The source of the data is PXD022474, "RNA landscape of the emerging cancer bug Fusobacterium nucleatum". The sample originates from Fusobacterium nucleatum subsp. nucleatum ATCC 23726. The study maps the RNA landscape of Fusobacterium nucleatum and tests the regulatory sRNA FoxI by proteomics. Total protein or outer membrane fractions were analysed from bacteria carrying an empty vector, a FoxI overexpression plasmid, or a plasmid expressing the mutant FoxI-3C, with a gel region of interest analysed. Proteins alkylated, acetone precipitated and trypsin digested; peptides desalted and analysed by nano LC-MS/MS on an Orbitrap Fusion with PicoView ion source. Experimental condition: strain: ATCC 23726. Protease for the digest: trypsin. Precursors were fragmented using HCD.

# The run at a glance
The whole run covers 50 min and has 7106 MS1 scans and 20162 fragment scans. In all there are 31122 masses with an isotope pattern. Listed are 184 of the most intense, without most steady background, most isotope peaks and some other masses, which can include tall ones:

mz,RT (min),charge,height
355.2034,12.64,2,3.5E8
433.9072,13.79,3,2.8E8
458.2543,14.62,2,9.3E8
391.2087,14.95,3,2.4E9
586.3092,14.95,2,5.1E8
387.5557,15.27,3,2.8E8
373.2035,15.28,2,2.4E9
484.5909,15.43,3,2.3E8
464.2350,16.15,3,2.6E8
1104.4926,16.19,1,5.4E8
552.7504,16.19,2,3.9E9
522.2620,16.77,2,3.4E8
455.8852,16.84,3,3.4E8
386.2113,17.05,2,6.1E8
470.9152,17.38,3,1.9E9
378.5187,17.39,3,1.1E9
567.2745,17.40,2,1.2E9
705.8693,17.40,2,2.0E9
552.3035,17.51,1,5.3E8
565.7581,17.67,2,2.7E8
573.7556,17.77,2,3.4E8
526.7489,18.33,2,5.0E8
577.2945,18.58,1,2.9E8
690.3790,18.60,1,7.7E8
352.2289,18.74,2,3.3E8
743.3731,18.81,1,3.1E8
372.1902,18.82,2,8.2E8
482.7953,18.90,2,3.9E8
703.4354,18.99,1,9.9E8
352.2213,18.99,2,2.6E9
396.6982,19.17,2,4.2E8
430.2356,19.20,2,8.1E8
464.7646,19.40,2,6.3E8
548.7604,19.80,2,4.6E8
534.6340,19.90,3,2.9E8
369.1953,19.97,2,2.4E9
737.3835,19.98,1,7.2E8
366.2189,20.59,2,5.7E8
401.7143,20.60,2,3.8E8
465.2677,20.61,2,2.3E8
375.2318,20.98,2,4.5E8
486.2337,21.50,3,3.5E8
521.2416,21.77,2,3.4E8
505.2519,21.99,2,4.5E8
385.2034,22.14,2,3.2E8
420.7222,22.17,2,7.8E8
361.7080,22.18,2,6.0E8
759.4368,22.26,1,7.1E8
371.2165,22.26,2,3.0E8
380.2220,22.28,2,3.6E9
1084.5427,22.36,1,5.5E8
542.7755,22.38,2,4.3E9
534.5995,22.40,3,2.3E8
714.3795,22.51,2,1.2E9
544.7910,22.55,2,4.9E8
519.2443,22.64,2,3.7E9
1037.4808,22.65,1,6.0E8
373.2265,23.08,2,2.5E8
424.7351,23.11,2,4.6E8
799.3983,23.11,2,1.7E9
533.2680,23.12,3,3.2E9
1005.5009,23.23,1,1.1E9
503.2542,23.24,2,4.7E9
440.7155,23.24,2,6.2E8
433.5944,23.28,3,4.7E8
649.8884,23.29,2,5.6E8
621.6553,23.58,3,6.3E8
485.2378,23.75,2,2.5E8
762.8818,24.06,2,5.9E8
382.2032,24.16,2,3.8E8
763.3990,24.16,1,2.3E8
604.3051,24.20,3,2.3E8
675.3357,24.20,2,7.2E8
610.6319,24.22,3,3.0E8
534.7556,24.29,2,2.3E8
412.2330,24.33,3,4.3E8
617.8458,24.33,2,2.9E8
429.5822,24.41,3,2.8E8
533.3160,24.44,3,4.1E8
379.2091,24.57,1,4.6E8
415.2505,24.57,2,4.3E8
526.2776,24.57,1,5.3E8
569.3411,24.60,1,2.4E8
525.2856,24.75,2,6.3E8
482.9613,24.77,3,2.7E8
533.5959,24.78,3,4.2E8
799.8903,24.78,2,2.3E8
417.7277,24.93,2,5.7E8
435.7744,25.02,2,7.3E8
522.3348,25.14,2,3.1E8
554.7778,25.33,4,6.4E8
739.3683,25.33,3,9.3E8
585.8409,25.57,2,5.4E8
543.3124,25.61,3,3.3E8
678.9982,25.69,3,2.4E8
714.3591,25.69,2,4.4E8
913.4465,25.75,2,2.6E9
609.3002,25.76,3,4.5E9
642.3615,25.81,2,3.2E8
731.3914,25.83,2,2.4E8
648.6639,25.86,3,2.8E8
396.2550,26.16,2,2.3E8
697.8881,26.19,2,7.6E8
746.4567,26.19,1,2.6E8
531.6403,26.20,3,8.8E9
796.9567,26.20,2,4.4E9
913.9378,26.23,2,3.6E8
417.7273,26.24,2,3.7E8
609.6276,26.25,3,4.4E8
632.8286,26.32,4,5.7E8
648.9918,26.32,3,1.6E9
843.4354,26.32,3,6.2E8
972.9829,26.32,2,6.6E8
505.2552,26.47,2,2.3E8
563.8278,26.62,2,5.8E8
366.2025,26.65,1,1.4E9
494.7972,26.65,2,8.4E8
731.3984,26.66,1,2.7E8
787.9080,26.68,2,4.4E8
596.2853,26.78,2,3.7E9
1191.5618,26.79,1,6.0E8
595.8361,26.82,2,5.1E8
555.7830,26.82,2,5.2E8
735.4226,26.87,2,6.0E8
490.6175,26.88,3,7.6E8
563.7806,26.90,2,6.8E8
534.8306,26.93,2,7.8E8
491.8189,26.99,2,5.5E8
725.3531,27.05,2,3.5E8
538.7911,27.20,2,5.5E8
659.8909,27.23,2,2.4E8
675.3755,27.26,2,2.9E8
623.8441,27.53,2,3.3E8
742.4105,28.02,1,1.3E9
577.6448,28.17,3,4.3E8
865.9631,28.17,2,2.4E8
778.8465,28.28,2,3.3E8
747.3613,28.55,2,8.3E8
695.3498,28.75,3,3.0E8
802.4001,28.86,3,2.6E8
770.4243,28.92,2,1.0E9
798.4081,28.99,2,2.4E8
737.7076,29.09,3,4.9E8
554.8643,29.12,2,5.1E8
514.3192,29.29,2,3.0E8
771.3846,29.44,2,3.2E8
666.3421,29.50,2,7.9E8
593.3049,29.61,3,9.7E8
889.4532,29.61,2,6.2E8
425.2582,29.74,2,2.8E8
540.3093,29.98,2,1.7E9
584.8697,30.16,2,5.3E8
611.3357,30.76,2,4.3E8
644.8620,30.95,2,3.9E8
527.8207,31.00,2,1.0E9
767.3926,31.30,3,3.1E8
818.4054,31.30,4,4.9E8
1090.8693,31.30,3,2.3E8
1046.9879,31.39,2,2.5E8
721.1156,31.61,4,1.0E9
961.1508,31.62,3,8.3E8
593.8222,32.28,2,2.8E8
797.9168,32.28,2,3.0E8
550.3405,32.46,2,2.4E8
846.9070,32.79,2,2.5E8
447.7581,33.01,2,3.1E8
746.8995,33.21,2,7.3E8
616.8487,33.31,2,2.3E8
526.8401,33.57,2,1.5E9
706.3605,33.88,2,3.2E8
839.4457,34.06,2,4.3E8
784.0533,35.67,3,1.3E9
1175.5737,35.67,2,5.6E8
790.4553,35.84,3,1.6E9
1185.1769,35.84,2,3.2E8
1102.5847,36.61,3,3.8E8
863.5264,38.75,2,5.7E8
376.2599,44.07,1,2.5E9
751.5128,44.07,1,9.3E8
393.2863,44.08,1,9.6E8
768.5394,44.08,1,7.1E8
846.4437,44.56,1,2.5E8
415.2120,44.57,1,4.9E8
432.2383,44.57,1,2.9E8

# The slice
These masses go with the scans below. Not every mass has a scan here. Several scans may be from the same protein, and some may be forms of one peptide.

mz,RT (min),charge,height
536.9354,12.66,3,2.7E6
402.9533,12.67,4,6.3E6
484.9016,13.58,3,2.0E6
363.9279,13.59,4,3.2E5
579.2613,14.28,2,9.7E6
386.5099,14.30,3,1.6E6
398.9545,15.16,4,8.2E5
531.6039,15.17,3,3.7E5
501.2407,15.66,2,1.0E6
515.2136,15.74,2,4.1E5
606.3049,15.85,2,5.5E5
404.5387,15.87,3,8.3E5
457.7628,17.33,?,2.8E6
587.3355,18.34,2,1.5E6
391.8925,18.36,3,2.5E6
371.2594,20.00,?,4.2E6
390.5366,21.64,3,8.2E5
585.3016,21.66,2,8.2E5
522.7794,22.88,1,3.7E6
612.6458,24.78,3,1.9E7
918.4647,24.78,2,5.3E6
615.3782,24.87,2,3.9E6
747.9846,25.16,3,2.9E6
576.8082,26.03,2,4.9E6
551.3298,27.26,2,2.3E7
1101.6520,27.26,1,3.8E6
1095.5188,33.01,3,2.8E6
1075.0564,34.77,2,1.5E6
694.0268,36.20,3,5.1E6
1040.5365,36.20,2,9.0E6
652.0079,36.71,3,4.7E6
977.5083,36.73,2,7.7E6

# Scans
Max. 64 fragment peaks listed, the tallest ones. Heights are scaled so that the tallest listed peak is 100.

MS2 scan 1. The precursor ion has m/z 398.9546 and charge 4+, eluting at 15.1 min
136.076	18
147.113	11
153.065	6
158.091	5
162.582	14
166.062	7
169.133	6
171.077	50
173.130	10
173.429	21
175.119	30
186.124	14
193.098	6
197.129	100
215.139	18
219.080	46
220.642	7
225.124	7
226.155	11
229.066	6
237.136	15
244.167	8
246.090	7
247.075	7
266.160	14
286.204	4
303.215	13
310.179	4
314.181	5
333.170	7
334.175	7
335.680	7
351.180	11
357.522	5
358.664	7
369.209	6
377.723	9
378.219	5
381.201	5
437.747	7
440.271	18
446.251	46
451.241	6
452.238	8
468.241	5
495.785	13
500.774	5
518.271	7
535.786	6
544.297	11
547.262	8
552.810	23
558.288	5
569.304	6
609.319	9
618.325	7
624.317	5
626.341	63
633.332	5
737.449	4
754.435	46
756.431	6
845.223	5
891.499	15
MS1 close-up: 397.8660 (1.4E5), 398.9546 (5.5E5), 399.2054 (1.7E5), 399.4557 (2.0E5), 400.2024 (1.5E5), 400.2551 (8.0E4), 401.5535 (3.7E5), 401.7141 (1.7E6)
Best match: EIDMNVHKGEHKR
Chance of being right: 99%
Runners-up: none
Protein: glutamate formimidoyltransferase (ftcD, D5RBK0)
Peak labels: y1 175.119; y2 303.215; y3 440.271; y3²⁺ 220.642; y4 569.304; y5 626.341; y6 754.435; y6²⁺ 377.723; y7 891.499; y7²⁺ 446.251; y8²⁺ 495.785; y9²⁺ 552.810; y10²⁺ 618.325; y1-NH3 158.091; y5-NH3 609.319; y6-NH3²⁺ 369.209; y9-NH3²⁺ 544.297; b2-H2O 225.124; a2 215.139; internal KG 186.124; internal DM-CO 219.080; internal VH 237.136; internal MN 246.090; internal DM 247.075; internal HK 266.160; internal NVH 351.180

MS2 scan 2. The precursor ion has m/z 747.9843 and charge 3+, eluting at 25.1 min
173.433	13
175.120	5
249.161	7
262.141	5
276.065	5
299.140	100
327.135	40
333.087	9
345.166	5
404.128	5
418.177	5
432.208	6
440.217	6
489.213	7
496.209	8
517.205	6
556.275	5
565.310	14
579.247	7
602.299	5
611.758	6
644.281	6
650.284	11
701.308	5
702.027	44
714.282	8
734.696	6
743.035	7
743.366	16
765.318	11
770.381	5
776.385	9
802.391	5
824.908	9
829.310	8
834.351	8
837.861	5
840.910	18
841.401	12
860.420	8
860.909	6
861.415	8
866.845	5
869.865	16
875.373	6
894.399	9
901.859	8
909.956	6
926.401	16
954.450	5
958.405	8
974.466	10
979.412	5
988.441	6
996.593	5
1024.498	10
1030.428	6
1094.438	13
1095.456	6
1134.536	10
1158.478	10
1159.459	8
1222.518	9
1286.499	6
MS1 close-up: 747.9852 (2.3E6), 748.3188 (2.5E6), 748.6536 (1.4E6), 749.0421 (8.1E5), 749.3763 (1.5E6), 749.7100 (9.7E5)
Best match: YYLAC(+57.02)DGIKDDVDAM(+15.99)SM(+15.99)DK
Chance of being right: 90%
Runners-up: none
Protein: glutamate formimidoyltransferase (ftcD, D5RBK0)
Peak labels: y2 262.141; y4 496.209; y6 714.282; y7 829.310; y16²⁺ 901.859; y17²⁺ 958.405; b2 327.135; b3 440.217; y4-CH4SO 432.208; y5-CH4SO 579.247; y6-CH4SO 650.284; y9-CH4SO 979.412; y10-CH4SO 1094.438; y16-CH4SO²⁺ 869.865; a2 299.140; internal C(+57.02)DG 333.087

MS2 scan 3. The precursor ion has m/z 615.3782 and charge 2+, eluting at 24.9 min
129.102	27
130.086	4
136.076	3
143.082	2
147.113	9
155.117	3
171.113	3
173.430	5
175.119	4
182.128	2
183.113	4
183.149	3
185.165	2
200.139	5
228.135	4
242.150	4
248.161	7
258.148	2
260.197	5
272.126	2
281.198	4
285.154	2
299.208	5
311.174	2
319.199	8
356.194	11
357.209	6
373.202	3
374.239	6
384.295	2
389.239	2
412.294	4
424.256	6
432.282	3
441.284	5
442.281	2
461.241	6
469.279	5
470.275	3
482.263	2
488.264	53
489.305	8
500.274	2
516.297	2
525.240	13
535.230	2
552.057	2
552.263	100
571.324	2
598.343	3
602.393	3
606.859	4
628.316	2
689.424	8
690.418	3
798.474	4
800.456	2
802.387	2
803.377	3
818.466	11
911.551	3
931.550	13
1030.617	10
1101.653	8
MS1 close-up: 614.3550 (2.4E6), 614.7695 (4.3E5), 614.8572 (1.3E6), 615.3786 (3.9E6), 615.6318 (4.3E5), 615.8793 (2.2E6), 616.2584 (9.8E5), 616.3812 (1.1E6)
Best match: KAVIESIGIATK
Chance of being right: 99%
Runners-up: none
Protein: glutamate formimidoyltransferase (ftcD, D5RBK0)
Peak labels: y1 147.113; y2 248.161; y3 319.199; y4 432.282; y5 489.305; y6 602.393; y7 689.424; y8 818.466; y9 931.550; y10 1030.617; y11 1101.653; b2 200.139; b3 299.208; b4 412.294; b8 798.474; b9 911.551; y1-H2O 129.102; y1-NH3 130.086; y8-H2O 800.456; b2-H2O 182.128; b2-NH3 183.113; b3-H2O 281.198; a4 384.295; prec-NH3²⁺ 606.859; internal GIA 242.150; internal SIG 258.148

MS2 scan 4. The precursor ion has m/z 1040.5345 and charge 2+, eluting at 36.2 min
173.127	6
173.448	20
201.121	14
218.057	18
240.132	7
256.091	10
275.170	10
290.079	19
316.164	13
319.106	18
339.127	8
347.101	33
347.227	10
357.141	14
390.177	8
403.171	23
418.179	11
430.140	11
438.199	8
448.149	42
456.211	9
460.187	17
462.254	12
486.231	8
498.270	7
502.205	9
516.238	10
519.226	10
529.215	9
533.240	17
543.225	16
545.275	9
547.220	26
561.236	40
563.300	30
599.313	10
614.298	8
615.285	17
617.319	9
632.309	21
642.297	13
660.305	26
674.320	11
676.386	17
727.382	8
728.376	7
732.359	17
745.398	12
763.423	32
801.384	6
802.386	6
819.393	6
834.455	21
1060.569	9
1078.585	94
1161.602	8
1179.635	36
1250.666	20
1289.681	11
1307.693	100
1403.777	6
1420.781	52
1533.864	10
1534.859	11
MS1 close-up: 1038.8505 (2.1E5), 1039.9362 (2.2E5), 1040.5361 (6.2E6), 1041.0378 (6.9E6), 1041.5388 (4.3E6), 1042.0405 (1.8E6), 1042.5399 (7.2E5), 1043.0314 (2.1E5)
Best match: VTGC(+57.02)EIIGATPFASLTDSLK
Chance of being right: 99%
Runners-up: none
Protein: glutamate formimidoyltransferase (ftcD, D5RBK0)
Peak labels: y3 347.227; y4 462.254; y5 563.300; y6 676.386; y7 763.423; y8 834.455; y10 1078.585; y11 1179.635; y12 1250.666; y13 1307.693; y14 1420.781; y15 1533.864; b2 201.121; b4 418.179; b5 547.220; b6 660.305; y7-H2O 745.398; y10-H2O 1060.569; y11-H2O 1161.602; y12-NH3²⁺ 617.319; y13-H2O 1289.681; b3-H2O 240.132; b5-H2O 529.215; b6-H2O 642.297; a2 173.127; a5 519.226; a6 632.309; internal C(+57.02)E 290.079; internal TGC(+57.02) 319.106; internal GC(+57.02)E 347.101; internal TGC(+57.02)E 448.149; internal GC(+57.02)EI 460.187; y15 isotope 1534.859

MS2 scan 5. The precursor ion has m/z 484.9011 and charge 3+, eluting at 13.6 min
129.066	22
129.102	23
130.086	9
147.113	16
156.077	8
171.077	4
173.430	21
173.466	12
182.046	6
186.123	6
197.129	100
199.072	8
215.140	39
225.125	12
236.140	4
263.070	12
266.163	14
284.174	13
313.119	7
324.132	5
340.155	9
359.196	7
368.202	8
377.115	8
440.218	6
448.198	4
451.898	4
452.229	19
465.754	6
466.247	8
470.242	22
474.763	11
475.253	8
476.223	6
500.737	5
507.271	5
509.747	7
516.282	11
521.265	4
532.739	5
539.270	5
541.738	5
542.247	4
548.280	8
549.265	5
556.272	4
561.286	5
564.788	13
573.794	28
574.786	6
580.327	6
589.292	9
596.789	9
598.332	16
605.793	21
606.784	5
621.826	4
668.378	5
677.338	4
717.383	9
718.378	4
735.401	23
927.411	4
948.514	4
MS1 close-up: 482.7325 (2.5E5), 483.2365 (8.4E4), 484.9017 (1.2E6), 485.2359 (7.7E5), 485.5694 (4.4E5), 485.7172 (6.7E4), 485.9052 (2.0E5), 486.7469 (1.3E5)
Best match: EIDM(+15.99)NVHKGEHK
Chance of being right: 99%
Runners-up: none
Protein: glutamate formimidoyltransferase (ftcD, D5RBK0)
Peak labels: y1 147.113; y2 284.174; y4 470.242; y5 598.332; y6 735.401; y6²⁺ 368.202; y8 948.514; y8²⁺ 474.763; y9²⁺ 548.280; y10²⁺ 605.793; y1-NH3 130.086; y2-H2O 266.163; y4-H2O 452.229; y5-H2O 580.327; y6-H2O 717.383; y6-NH3 718.378; y6-H2O²⁺ 359.196; y8-H2O²⁺ 465.754; y8-NH3²⁺ 466.247; y9-CH4SO²⁺ 516.282; y9-H2O²⁺ 539.270; y10-CH4SO²⁺ 573.794; y10-H2O²⁺ 596.789; b2-H2O 225.125; b3-H2O 340.155; a2 215.140; internal GEH 324.132; internal DM(+15.99)N 377.115

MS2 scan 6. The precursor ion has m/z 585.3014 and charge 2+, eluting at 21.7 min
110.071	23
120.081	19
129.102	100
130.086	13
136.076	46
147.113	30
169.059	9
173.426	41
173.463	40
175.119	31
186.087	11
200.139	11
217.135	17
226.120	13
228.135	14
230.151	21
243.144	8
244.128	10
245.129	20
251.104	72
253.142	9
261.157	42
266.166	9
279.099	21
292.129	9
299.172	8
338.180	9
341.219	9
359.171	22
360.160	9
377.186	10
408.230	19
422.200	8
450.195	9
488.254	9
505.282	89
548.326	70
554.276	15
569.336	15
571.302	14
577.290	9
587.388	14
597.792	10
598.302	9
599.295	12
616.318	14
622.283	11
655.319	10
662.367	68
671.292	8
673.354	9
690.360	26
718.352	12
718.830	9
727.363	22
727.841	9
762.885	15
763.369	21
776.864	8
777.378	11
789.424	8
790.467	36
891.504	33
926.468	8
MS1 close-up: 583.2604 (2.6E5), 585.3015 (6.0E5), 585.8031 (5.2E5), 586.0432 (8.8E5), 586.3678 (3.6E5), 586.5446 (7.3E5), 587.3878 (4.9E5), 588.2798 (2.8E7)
Best match: DYTKNPIYR
Chance of being right: 99%
Runners-up: none
Protein: glutamate formimidoyltransferase (ftcD, D5RBK0)
Peak labels: y1 175.119; y2 338.180; y4 548.326; y5 662.367; y6 790.467; y7 891.504; b2 279.099; b5 622.283; a2 251.104; internal NPIY 488.254; imm. Y 136.076

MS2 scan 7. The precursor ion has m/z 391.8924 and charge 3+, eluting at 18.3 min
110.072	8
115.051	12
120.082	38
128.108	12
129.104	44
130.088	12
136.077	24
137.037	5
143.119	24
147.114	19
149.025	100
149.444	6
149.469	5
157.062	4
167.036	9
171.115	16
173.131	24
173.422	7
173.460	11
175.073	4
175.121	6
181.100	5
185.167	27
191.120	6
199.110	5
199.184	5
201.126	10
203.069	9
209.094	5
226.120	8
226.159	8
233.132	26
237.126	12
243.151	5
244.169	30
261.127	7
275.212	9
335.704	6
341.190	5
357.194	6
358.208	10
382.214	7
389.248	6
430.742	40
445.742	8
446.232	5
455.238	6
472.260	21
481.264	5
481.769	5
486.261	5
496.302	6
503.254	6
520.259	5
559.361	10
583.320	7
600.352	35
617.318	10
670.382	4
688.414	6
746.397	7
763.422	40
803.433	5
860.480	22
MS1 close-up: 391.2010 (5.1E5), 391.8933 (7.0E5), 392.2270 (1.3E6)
Best match: IVTPYKNNPK
Chance of being right: 99%
Runners-up: none
Protein: glutamate formimidoyltransferase (ftcD, D5RBK0)
Peak labels: y1 147.114; y2 244.169; y3 358.208; y4 472.260; y5 600.352; y6 763.422; y6²⁺ 382.214; y7 860.480; y7²⁺ 430.742; y8²⁺ 481.264; y1-H2O 129.104; y1-NH3 130.088; y2-H2O 226.159; y3-NH3 341.190; y4-NH3 455.238; y5-NH3 583.320; y6-NH3 746.397; a2 185.167; internal KNN 357.194; internal YKNN 520.259; internal PYKNN 617.318; imm. Y 136.077; y8²⁺ isotope 481.769

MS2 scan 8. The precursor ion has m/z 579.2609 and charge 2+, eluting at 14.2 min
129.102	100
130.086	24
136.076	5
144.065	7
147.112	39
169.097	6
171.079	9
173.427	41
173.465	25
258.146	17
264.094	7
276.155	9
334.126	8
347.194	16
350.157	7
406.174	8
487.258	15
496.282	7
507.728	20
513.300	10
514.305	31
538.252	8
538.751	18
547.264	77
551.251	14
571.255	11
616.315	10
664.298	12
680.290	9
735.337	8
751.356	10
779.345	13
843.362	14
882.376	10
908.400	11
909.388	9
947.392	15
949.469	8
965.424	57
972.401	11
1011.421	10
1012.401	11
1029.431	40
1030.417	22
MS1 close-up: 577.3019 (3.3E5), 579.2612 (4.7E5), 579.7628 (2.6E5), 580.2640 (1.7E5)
Best match: KGEYEGM(+15.99)AEK
Chance of being right: 99%
Runners-up: none
Protein: glutamate formimidoyltransferase (ftcD, D5RBK0)
Peak labels: y1 147.112; y2 276.155; y3 347.194; y5 551.251; y6 680.290; y7 843.362; y8 972.401; y9 1029.431; b6 664.298; b7²⁺ 406.174; b8 882.376; b9 1011.421; y1-H2O 129.102; y1-NH3 130.086; y2-H2O 258.146; y5-CH4SO 487.258; y8-CH4SO 908.400; y9-CH4SO 965.424; y9-NH3 1012.401; b2-NH3 169.097; prec-CH4SO²⁺ 547.264; imm. Y 136.076

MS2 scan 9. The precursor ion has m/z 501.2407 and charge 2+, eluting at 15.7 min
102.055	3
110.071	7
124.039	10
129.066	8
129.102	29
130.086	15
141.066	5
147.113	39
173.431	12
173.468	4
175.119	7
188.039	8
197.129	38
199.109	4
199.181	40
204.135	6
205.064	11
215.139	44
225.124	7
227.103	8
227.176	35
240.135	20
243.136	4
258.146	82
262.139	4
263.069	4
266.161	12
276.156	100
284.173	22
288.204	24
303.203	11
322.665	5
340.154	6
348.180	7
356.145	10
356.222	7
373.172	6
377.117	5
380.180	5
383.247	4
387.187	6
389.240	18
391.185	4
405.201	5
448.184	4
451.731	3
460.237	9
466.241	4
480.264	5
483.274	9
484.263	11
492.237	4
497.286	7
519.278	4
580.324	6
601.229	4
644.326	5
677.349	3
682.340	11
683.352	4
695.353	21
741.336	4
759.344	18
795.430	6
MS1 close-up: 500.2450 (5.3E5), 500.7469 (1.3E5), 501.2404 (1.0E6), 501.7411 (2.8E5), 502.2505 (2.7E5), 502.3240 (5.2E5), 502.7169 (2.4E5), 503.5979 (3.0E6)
Compared with scan 5, the neutral mass is about 451.21 Da lighter. Recurring here: scan 5's y1 and y2. Shifted by that mass, divided by the ion's charge: that scan's y8 to 497.286 (y4 here), y9²⁺ to 322.665 (y5²⁺ here), y10²⁺ to 380.180 (y6²⁺ here).
Best match: EIDM(+15.99)NVHK
Chance of being right: 99%
Runners-up: none
Protein: glutamate formimidoyltransferase (ftcD, D5RBK0)
Peak labels: y1 147.113; y2 284.173; y3 383.247; y4 497.286; y5 644.326; y5²⁺ 322.665; y6 759.344; y6²⁺ 380.180; b2 243.136; y1-H2O 129.102; y1-NH3 130.086; y2-H2O 266.161; y4-NH3 480.264; y5-CH4SO 580.324; y6-CH4SO 695.353; y6-H2O 741.336; y6-CH4SO²⁺ 348.180; b2-H2O 225.124; b3-H2O 340.154; b5-H2O 601.229; a1 102.055; a2 215.139; prec-H2O²⁺ 492.237; internal DM(+15.99)N 377.117; imm. H 110.071

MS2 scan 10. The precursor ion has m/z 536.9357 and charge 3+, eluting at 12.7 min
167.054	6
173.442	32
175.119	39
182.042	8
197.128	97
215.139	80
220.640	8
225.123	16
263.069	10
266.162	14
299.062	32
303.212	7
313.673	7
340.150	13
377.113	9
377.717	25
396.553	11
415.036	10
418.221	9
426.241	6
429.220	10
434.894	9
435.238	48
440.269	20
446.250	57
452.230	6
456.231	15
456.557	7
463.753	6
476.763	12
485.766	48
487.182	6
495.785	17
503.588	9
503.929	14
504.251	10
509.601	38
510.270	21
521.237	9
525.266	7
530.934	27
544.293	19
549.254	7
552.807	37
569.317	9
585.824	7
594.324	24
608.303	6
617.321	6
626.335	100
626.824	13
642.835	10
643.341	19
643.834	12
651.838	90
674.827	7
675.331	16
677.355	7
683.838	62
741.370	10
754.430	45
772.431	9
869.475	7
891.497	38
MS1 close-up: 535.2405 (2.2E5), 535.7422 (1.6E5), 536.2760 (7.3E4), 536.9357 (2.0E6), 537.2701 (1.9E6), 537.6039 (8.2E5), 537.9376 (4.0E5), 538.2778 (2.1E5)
Relative to scan 1, this peptide measures about 16.00 Da heavier. Shared peaks include that scan's y4, y5, y6, y6²⁺, y7, y7²⁺, y8²⁺ and y9²⁺.
Best match: EIDM(+15.99)NVHKGEHKR
Chance of being right: 99%
Runners-up: none
Protein: glutamate formimidoyltransferase (ftcD, D5RBK0)
Peak labels: y1 175.119; y2 303.212; y3 440.269; y3²⁺ 220.640; y4 569.317; y5 626.335; y5²⁺ 313.673; y6 754.430; y6²⁺ 377.717; y7 891.497; y7²⁺ 446.250; y8²⁺ 495.785; y9²⁺ 552.807; y11²⁺ 683.838; y9-NH3²⁺ 544.293; y10-H2O²⁺ 617.321; y11-CH4SO²⁺ 651.838; y11-H2O²⁺ 674.827; y11-NH3²⁺ 675.331; b2-H2O 225.123; b3-H2O 340.150; b4-H2O 487.182; a2 215.139; prec-H2O³⁺ 530.934; internal DM(+15.99) 263.069; internal HK 266.162; internal DM(+15.99)N 377.113; internal HKGE 452.230

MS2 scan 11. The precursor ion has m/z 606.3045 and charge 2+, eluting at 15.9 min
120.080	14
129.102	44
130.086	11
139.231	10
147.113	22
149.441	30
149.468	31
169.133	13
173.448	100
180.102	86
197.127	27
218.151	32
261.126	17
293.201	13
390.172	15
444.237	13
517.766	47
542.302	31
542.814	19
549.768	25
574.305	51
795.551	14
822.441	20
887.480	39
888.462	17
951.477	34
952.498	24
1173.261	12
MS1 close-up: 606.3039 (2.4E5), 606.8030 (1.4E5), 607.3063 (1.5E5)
Best match: IM(+15.99)ETVKM(+15.99)EAK
Chance of being right: 99%
Runners-up: none
Protein: glutamate formimidoyltransferase (ftcD, D5RBK0)
Peak labels: y1 147.113; y2 218.151; y7 822.441; y8 951.477; y9²⁺ 549.768; b2 261.126; b3 390.172; y1-H2O 129.102; y1-NH3 130.086; y8-CH4SO 887.480; y9-CH4SO²⁺ 517.766; b2-CH4SO 197.127; prec-CH4SO²⁺ 574.305

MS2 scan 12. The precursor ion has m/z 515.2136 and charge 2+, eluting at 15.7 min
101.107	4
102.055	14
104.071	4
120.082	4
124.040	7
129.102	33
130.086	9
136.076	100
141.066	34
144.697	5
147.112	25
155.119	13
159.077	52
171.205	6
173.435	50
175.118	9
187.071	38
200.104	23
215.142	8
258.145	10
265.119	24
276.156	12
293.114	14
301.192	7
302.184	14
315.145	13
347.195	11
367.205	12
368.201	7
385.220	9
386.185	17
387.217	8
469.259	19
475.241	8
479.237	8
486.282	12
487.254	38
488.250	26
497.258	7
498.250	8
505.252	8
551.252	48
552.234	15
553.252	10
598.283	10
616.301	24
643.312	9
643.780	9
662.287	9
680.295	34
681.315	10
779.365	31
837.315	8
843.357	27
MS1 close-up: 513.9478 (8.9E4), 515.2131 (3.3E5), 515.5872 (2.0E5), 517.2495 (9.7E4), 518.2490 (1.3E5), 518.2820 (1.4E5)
Compared with scan 8, this peptide measures about 128.09 Da lighter. Shared peaks include scan 8's y1, y2, y3, y5, y6 and y7.
Best match: GEYEGM(+15.99)AEK
Chance of being right: 99%
Runners-up: none
Protein: glutamate formimidoyltransferase (ftcD, D5RBK0)
Peak labels: y1 147.112; y2 276.156; y3 347.195; y5 551.252; y6 680.295; y7 843.357; b2 187.071; y1-H2O 129.102; y1-NH3 130.086; y2-H2O 258.145; y5-CH4SO 487.254; y6-H2O 662.287; a2 159.077; imm. K 101.107; imm. E 102.055; imm. Y 136.076

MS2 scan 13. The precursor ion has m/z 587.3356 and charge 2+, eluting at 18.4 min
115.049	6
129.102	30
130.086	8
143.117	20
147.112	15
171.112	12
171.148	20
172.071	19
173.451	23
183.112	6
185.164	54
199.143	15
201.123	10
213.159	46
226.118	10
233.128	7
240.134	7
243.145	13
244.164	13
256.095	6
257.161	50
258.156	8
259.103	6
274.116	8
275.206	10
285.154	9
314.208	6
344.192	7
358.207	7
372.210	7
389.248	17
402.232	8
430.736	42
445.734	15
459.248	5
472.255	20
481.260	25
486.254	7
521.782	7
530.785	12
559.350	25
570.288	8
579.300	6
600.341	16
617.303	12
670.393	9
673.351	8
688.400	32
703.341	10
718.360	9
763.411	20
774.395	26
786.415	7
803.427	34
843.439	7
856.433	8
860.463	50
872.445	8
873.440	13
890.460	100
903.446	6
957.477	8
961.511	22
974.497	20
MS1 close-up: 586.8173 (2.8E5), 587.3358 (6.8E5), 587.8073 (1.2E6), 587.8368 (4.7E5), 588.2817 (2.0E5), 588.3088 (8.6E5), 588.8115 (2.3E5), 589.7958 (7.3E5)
The same neutral mass as scan 7, at another charge and at about the same time. Recurring here: that scan's y2, y3, y4, y5, y6, y7, y7²⁺ and y8²⁺.
Best match: IVTPYKNNPK
Chance of being right: 99%
Runners-up: none
Protein: glutamate formimidoyltransferase (ftcD, D5RBK0)
Peak labels: y1 147.112; y2 244.164; y3 358.207; y4 472.255; y5 600.341; y6 763.411; y7 860.463; y7²⁺ 430.736; y8 961.511; y8²⁺ 481.260; y9²⁺ 530.785; b2 213.159; b3 314.208; y1-H2O 129.102; y1-NH3 130.086; y7-NH3 843.439; y9-H2O²⁺ 521.782; a2 185.164; internal PYKNN 617.303
Probable second peptide in the scan: GGGLSDEGLNKK [z=2] - b2 115.049; b3 172.071; y2 275.206; b4 285.154; y3 389.248; y6 688.400; y7 803.427; y8 890.460

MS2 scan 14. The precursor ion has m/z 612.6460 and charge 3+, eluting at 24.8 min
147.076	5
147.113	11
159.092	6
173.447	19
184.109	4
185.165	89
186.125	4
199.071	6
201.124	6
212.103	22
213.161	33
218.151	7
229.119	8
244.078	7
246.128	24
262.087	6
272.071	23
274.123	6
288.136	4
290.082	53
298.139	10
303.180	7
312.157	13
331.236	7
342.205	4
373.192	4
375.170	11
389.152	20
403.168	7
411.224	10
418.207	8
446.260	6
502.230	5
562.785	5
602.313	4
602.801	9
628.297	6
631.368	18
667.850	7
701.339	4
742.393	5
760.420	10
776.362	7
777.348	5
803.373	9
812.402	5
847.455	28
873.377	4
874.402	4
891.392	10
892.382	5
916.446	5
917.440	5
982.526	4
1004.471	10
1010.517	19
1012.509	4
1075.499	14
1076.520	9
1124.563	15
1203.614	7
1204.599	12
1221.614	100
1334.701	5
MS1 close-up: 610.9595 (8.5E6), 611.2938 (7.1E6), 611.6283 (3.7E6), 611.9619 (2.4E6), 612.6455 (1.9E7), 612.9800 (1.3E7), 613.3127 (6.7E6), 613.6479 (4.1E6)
Best match: IVEC(+57.02)IPNYSEGKDLAK
Chance of being right: 99%
Runners-up: none
Protein: glutamate formimidoyltransferase (ftcD, D5RBK0)
Peak labels: y1 147.113; y2 218.151; y3 331.236; y4 446.260; y7 760.420; y8 847.455; y9 1010.517; y10 1124.563; y10²⁺ 562.785; y11 1221.614; y12 1334.701; y12²⁺ 667.850; b2 213.161; b3 342.205; b4 502.230; b9 1076.520; y2-NH3 201.124; y11-H2O 1203.614; y11-NH3 1204.599; y11-H2O²⁺ 602.313; y11-NH3²⁺ 602.801; a2 185.165; internal PN-CO 184.109; internal GK 186.125; internal PN 212.103; internal VE 229.119; internal C(+57.02)I-CO 246.128; internal EC(+57.02)-CO 262.087; internal EC(+57.02)-H2O 272.071; internal C(+57.02)I 274.123; internal EC(+57.02) 290.082; internal PNY 375.170; internal VEC(+57.02) 389.152; internal EC(+57.02)I 403.168

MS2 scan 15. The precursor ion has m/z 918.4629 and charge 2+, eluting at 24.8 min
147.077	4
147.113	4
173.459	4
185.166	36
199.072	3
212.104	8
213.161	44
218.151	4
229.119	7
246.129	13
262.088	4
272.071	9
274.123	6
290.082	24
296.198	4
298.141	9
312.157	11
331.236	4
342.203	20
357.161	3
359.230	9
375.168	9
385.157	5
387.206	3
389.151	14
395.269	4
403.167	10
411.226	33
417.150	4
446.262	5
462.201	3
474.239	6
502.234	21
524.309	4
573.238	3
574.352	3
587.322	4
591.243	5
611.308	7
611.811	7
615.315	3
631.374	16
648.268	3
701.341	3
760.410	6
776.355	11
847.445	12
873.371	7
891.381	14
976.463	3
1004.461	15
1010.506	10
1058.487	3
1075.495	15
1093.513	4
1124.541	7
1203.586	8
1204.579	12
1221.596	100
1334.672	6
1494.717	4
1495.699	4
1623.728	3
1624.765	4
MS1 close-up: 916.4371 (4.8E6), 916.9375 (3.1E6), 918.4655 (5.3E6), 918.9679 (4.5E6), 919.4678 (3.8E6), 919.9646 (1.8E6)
Same neutral mass as scan 14, in a different charge state and at about the same time. The peaks in common include that scan's y3, y4, y7, y8, y9, y10, y11 and y12.
Best match: IVEC(+57.02)IPNYSEGKDLAK
Chance of being right: 99%
Runners-up: none
Protein: glutamate formimidoyltransferase (ftcD, D5RBK0)
Peak labels: y1 147.113; y2 218.151; y3 331.236; y4 446.262; y5 574.352; y6 631.374; y7 760.410; y8 847.445; y9 1010.506; y10 1124.541; y11 1221.596; y11²⁺ 611.308; y12 1334.672; y13 1494.717; b2 213.161; b3 342.203; b4 502.234; b5 615.315; y11-H2O 1203.586; y11-NH3 1204.579; b9-H2O 1058.487; a2 185.166; a4 474.239; a5 587.322; internal PN 212.104; internal VE 229.119; internal EC(+57.02)-H2O 272.071; internal C(+57.02)I 274.123; internal EC(+57.02) 290.082; internal PNY 375.168; internal PNYSE 591.243; y11²⁺ isotope 611.811

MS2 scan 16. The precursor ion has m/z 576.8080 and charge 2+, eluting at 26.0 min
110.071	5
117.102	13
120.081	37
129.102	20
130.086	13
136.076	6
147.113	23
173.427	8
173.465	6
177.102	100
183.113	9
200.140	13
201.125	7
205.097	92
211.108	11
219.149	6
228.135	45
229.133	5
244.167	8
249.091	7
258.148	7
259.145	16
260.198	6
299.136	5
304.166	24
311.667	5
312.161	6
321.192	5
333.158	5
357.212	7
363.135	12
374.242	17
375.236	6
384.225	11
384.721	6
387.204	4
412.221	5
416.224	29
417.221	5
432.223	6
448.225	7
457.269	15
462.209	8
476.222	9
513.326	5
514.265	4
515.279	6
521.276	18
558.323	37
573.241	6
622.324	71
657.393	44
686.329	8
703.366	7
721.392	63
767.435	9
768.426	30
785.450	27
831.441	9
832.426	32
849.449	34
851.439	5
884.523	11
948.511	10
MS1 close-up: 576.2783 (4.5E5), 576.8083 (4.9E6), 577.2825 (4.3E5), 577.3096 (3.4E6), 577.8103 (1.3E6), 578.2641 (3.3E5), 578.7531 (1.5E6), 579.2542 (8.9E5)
Best match: GFVQVTM(+15.99)NIK
Chance of being right: 99%
Runners-up: none
Protein: glutamate formimidoyltransferase (ftcD, D5RBK0)
Peak labels: y1 147.113; y2 260.198; y3 374.242; y4 521.276; y5 622.324; y5²⁺ 311.667; y6 721.392; y7 849.449; y8 948.511; b2 205.097; b3 304.166; b4 432.223; y1-H2O 129.102; y1-NH3 130.086; y3-NH3 357.212; y5-CH4SO 558.323; y6-CH4SO 657.393; y7-CH4SO 785.450; y7-H2O 831.441; y7-NH3 832.426; y7-H2O²⁺ 416.224; y8-CH4SO 884.523; b5-NH3 514.265; a2 177.102; internal VT-H2O 183.113; internal VQ-CO 200.140; internal VT 201.125; internal VQ 228.135; internal TM(+15.99) 249.091; internal TM(+15.99)N 363.135; imm. F 120.081

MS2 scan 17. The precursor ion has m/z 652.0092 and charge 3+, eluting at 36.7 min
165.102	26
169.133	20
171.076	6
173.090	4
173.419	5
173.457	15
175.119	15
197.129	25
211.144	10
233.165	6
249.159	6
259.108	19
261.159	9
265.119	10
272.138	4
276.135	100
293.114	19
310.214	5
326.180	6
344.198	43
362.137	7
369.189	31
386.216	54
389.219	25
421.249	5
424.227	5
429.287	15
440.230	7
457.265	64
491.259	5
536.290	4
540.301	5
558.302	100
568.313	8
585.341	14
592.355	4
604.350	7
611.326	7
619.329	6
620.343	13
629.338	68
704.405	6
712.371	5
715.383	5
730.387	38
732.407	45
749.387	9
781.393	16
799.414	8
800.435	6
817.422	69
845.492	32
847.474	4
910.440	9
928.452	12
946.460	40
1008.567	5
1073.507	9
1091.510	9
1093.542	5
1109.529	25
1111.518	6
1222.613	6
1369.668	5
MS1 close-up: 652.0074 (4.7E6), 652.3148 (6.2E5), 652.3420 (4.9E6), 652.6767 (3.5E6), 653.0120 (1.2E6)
Best match: FQLPVFLYESTATAPNR
Chance of being right: 99%
Runners-up: none
Protein: glutamate formimidoyltransferase (ftcD, D5RBK0)
Peak labels: y1 175.119; y3 386.216; y5 558.302; y6 629.338; y7 730.387; y8 817.422; y9 946.460; y10 1109.529; y11 1222.613; y12 1369.668; b2 276.135; b3 389.219; b5 585.341; b6 732.407; b7 845.492; b8 1008.567; y2-NH3 272.138; y3-NH3 369.189; y4-NH3 440.230; y6-H2O 611.326; y7-H2O 712.371; y8-H2O 799.414; y9-H2O 928.452; y10-H2O 1091.510; b2-NH3 259.108; b5-NH3 568.313; b6-NH3 715.383; internal PV-CO 169.133; internal PV 197.129; internal LP 211.144; internal FL-CO 233.165; internal FL 261.159; internal YE-CO 265.119; internal YE 293.114; internal LPV 310.214; internal PVF 344.198; internal FLY 424.227; internal PVFLY 620.343; internal PVFLYE 749.387

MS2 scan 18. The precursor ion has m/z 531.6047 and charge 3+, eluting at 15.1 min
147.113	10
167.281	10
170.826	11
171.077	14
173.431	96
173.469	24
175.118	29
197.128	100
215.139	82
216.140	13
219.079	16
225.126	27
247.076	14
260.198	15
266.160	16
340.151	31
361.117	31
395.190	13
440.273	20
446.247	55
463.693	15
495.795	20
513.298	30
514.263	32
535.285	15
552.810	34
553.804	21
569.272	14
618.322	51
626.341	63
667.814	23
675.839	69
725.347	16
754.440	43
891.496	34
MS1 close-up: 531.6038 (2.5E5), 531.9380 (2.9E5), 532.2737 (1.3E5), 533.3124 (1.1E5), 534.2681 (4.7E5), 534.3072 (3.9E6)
The same neutral mass as scan 1, in a different charge state and at about the same time. Shared peaks include scan 1's y1, y3, y5, y6, y7, y7²⁺, y9²⁺ and y10²⁺.
Best match: EIDMNVHKGEHKR
Chance of being right: 99%
Runners-up: none
Protein: glutamate formimidoyltransferase (ftcD, D5RBK0)
Peak labels: y1 175.118; y3 440.273; y5 626.341; y6 754.440; y7 891.496; y7²⁺ 446.247; y9²⁺ 552.810; y10²⁺ 618.322; y11²⁺ 675.839; b2-H2O 225.126; b3-H2O 340.151; a2 215.139; internal DM-CO 219.079; internal DM 247.076; internal HK 266.160; internal DMN 361.117

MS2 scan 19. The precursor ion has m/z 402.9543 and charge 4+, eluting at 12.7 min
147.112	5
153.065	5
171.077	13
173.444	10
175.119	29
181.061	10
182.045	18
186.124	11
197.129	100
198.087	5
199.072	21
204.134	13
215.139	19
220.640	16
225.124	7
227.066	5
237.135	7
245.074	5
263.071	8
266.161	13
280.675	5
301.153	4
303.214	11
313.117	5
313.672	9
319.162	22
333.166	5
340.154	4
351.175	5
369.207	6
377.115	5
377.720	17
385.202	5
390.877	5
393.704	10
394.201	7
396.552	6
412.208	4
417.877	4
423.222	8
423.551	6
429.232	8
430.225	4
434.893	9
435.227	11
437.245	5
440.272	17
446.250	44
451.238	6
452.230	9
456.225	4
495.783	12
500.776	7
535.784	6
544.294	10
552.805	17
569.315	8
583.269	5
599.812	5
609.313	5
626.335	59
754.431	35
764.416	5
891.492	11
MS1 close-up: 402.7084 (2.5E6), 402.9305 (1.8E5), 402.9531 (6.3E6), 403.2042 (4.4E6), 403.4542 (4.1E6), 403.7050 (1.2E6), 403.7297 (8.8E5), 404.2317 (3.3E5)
Same neutral mass as scan 10, in a different charge state and at about the same time. Shared peaks include scan 10's y5, y5²⁺, y6, y6²⁺, y7, y7²⁺, y8²⁺ and y9²⁺.
Best match: EIDM(+15.99)NVHKGEHKR
Chance of being right: 99%
Runners-up: none
Protein: glutamate formimidoyltransferase (ftcD, D5RBK0)
Peak labels: y1 175.119; y2 303.214; y3 440.272; y3²⁺ 220.640; y4 569.315; y5 626.335; y5²⁺ 313.672; y6 754.431; y6²⁺ 377.720; y7 891.492; y7²⁺ 446.250; y8²⁺ 495.783; y9²⁺ 552.805; y11³⁺ 456.225; y5-NH3 609.313; y6-NH3²⁺ 369.207; y7-H2O²⁺ 437.245; y9-NH3²⁺ 544.294; b2-H2O 225.124; b3-H2O 340.154; a2 215.139; internal KG 186.124; internal VH 237.135; internal DM(+15.99) 263.071; internal HK 266.161; internal NVH 351.175; internal DM(+15.99)N 377.115

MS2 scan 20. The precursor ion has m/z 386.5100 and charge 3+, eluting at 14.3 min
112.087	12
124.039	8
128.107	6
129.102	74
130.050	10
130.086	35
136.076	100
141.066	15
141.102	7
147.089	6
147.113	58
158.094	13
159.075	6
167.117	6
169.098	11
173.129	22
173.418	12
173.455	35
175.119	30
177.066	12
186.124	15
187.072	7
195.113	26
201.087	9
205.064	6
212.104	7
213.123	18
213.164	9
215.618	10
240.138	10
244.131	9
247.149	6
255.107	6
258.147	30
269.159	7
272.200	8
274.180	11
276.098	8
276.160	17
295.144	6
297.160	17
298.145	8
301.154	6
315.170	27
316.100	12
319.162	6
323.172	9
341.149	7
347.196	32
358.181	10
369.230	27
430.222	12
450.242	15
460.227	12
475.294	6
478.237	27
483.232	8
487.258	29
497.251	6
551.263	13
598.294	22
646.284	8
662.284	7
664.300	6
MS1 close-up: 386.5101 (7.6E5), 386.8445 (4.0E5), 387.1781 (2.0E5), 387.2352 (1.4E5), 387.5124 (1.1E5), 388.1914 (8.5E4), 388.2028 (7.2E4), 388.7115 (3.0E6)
Same neutral mass as scan 8, at another charge and at about the same time. Shared peaks include scan 8's b6, y1, y2, y3 and y5.
Best match: KGEYEGM(+15.99)AEK
Chance of being right: 99%
Runners-up: none
Protein: glutamate formimidoyltransferase (ftcD, D5RBK0)
Peak labels: y1 147.113; y2 276.160; y3 347.196; y5 551.263; b2 186.124; b3 315.170; b4 478.237; b6 664.300; y1-H2O 129.102; y1-NH3 130.086; y2-H2O 258.147; y5-CH4SO 487.258; y6-H2O 662.284; b2-NH3 169.098; b3-H2O 297.160; b3-NH3 298.145; b4-H2O 460.227; b6-H2O 646.284; a4 450.242; imm. Y 136.076

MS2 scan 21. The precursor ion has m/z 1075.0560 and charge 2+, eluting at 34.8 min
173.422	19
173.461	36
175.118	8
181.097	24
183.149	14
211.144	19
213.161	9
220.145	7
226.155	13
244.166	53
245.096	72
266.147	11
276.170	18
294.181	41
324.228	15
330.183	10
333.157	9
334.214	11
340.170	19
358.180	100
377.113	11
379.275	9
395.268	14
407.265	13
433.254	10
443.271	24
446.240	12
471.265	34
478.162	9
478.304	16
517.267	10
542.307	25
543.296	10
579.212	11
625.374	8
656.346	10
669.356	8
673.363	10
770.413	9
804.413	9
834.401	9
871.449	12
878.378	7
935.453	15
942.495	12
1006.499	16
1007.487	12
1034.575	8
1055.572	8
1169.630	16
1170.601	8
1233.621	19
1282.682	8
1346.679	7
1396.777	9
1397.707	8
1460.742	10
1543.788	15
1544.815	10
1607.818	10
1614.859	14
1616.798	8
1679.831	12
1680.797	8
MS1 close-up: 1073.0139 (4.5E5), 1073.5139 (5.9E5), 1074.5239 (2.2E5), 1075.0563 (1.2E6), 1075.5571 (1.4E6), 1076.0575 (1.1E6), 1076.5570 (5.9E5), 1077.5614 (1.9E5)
Best match: M(+15.99)PLIAFNINLATTNM(+15.99)DIPK
Chance of being right: 99%
Runners-up: none
Protein: glutamate formimidoyltransferase (ftcD, D5RBK0)
Peak labels: y2 244.166; y7 834.401; y8 935.453; y9 1006.499; y11 1233.621; y13 1460.742; y14 1607.818; y14²⁺ 804.413; b2 245.096; b3 358.180; b4 471.265; b5 542.307; y2-H2O 226.155; y6-CH4SO 669.356; y8-CH4SO 871.449; y9-CH4SO 942.495; y10-CH4SO 1055.572; y15-CH4SO 1614.859; b2-CH4SO 181.097; b3-CH4SO 294.181; b3-H2O 340.170; b4-CH4SO 407.265; b5-CH4SO 478.304; b6-CH4SO 625.374; a3 330.183; a4 443.271; internal PLI 324.228; internal AFN 333.157; internal NM(+15.99)D 377.113; internal PLIA 395.268; internal IAFN 446.240; internal TNM(+15.99)D 478.162

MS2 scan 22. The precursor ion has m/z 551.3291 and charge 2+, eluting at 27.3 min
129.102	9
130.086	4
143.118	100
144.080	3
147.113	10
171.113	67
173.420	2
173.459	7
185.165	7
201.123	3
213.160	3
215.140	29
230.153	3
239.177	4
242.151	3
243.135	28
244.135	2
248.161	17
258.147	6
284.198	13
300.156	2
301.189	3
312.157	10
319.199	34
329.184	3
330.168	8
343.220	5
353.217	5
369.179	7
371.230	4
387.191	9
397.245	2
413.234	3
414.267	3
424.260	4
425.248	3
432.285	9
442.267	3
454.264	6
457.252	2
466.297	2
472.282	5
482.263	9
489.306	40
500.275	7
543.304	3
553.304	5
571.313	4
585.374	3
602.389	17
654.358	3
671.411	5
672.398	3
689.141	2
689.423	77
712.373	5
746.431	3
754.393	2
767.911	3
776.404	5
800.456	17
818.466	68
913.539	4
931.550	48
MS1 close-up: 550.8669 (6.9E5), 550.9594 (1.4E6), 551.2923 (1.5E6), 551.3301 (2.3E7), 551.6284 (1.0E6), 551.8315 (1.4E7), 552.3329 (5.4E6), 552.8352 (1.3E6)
Compared with scan 3, this peptide measures about 128.10 Da lighter. The peaks in common include that scan's y2, y3, y4, y5, y6, y7, y8 and y9. Moved by the same mass: that scan's b3 to 171.113 (b2 here), b4 to 284.198 (b3 here).
Best match: AVIESIGIATK
Chance of being right: 99%
Runners-up: none
Protein: glutamate formimidoyltransferase (ftcD, D5RBK0)
Peak labels: y1 147.113; y2 248.161; y3 319.199; y4 432.285; y5 489.306; y6 602.389; y7 689.423; y8 818.466; y9 931.550; b2 171.113; b3 284.198; b5 500.275; y1-H2O 129.102; y1-NH3 130.086; y2-H2O 230.153; y3-H2O 301.189; y5-NH3 472.282; y7-H2O 671.411; y7-NH3 672.398; y8-H2O 800.456; y9-H2O 913.539; b5-H2O 482.263; a2 143.118; internal VI-CO 185.165; internal SI 201.123; internal VI 213.160; internal IE-CO 215.140; internal GIA 242.151; internal IE 243.135; internal SIG 258.147; internal IES-H2O 312.157; internal IES 330.168; internal SIGI 371.230; internal ESIG 387.191

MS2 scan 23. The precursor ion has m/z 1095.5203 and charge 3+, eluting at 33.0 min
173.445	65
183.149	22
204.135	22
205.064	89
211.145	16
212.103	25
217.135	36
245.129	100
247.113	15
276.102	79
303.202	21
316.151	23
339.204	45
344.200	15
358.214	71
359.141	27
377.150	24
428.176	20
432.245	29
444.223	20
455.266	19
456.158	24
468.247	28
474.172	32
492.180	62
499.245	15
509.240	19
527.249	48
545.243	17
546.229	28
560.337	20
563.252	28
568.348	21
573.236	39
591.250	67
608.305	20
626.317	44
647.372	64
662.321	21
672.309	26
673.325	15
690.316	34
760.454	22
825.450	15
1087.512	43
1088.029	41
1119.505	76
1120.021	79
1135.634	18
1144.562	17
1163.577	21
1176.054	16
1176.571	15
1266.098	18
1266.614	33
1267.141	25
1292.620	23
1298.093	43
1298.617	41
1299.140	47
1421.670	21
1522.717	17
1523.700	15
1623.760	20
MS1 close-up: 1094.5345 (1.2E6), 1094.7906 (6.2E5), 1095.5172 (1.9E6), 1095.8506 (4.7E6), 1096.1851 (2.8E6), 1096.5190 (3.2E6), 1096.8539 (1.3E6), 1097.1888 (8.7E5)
Best match: M(+15.99)GATDVVPFLPIQEM(+15.99)TTEEC(+57.02)NEISKEVGK
Chance of being right: 99%
Runners-up: none
Protein: glutamate formimidoyltransferase (ftcD, D5RBK0)
Peak labels: y2 204.135; y3 303.202; y4 432.245; y5 560.337; y6 647.372; y7 760.454; y10 1163.577; y11 1292.620; y12 1421.670; y13 1522.717; y14 1623.760; y19²⁺ 1119.505; y20²⁺ 1176.054; b2 205.064; b3 276.102; b4 377.150; b5 492.180; b6 591.250; b7 690.316; b11 1144.562; b3-CH4SO 212.103; b4-H2O 359.141; b5-CH4SO 428.176; b5-H2O 474.172; b6-CH4SO 527.249; b6-H2O 573.236; b7-CH4SO 626.317; b7-H2O 672.309; a6 563.252; a7 662.321; internal LP-CO 183.149; internal LP 211.145; internal PF-CO 217.135; internal PF 245.129; internal TDV 316.151; internal PIQ 339.204; internal VPF 344.200; internal PFL 358.214; internal PFLP 455.266; internal PIQE 468.247; internal PFLPI 568.348

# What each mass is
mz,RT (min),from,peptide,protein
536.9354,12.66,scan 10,EIDM(+15.99)NVHKGEHKR,ftcD
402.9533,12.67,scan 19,EIDM(+15.99)NVHKGEHKR,ftcD
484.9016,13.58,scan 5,EIDM(+15.99)NVHKGEHK,ftcD
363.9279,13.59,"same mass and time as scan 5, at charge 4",EIDM(+15.99)NVHKGEHK,ftcD
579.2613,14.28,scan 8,KGEYEGM(+15.99)AEK,ftcD
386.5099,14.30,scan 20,KGEYEGM(+15.99)AEK,ftcD
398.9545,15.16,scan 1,EIDMNVHKGEHKR,ftcD
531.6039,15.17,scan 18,EIDMNVHKGEHKR,ftcD
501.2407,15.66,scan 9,EIDM(+15.99)NVHK,ftcD
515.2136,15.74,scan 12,GEYEGM(+15.99)AEK,ftcD
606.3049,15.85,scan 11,IM(+15.99)ETVKM(+15.99)EAK,ftcD
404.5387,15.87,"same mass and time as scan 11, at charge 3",IM(+15.99)ETVKM(+15.99)EAK,ftcD
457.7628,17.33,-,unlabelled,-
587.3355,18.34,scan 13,IVTPYKNNPK,ftcD
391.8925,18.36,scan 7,IVTPYKNNPK,ftcD
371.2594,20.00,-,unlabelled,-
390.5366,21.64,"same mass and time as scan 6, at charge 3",DYTKNPIYR,ftcD
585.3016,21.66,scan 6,DYTKNPIYR,ftcD
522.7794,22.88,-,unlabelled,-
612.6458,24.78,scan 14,IVEC(+57.02)IPNYSEGKDLAK,ftcD
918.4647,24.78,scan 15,IVEC(+57.02)IPNYSEGKDLAK,ftcD
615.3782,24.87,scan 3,KAVIESIGIATK,ftcD
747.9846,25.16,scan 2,YYLAC(+57.02)DGIKDDVDAM(+15.99)SM(+15.99)DK,ftcD
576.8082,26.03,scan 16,GFVQVTM(+15.99)NIK,ftcD
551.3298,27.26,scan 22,AVIESIGIATK,ftcD
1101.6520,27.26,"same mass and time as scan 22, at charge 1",AVIESIGIATK,ftcD
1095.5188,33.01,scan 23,M(+15.99)GATDVVPFLPIQEM(+15.99)TTEEC(+57.02)NEISKEVGK,ftcD
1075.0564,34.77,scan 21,M(+15.99)PLIAFNINLATTNM(+15.99)DIPK,ftcD
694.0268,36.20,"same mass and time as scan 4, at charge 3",VTGC(+57.02)EIIGATPFASLTDSLK,ftcD
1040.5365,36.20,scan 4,VTGC(+57.02)EIIGATPFASLTDSLK,ftcD
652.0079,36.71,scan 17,FQLPVFLYESTATAPNR,ftcD
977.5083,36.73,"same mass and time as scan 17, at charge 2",FQLPVFLYESTATAPNR,ftcD

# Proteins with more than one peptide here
- Scans 1, 2, 3, 4, 5, 6, 7, 8, 9, 10, 11, 12, 13, 14, 15, 16, 17, 18, 19, 20, 21, 22 and 23: 17 peptides of glutamate formimidoyltransferase (ftcD, D5RBK0). These scans cover residues 4-19, 23-32, 60-113, 119-135, 143-152, 180-198, 225-253 and 259-297 of its 321 residues.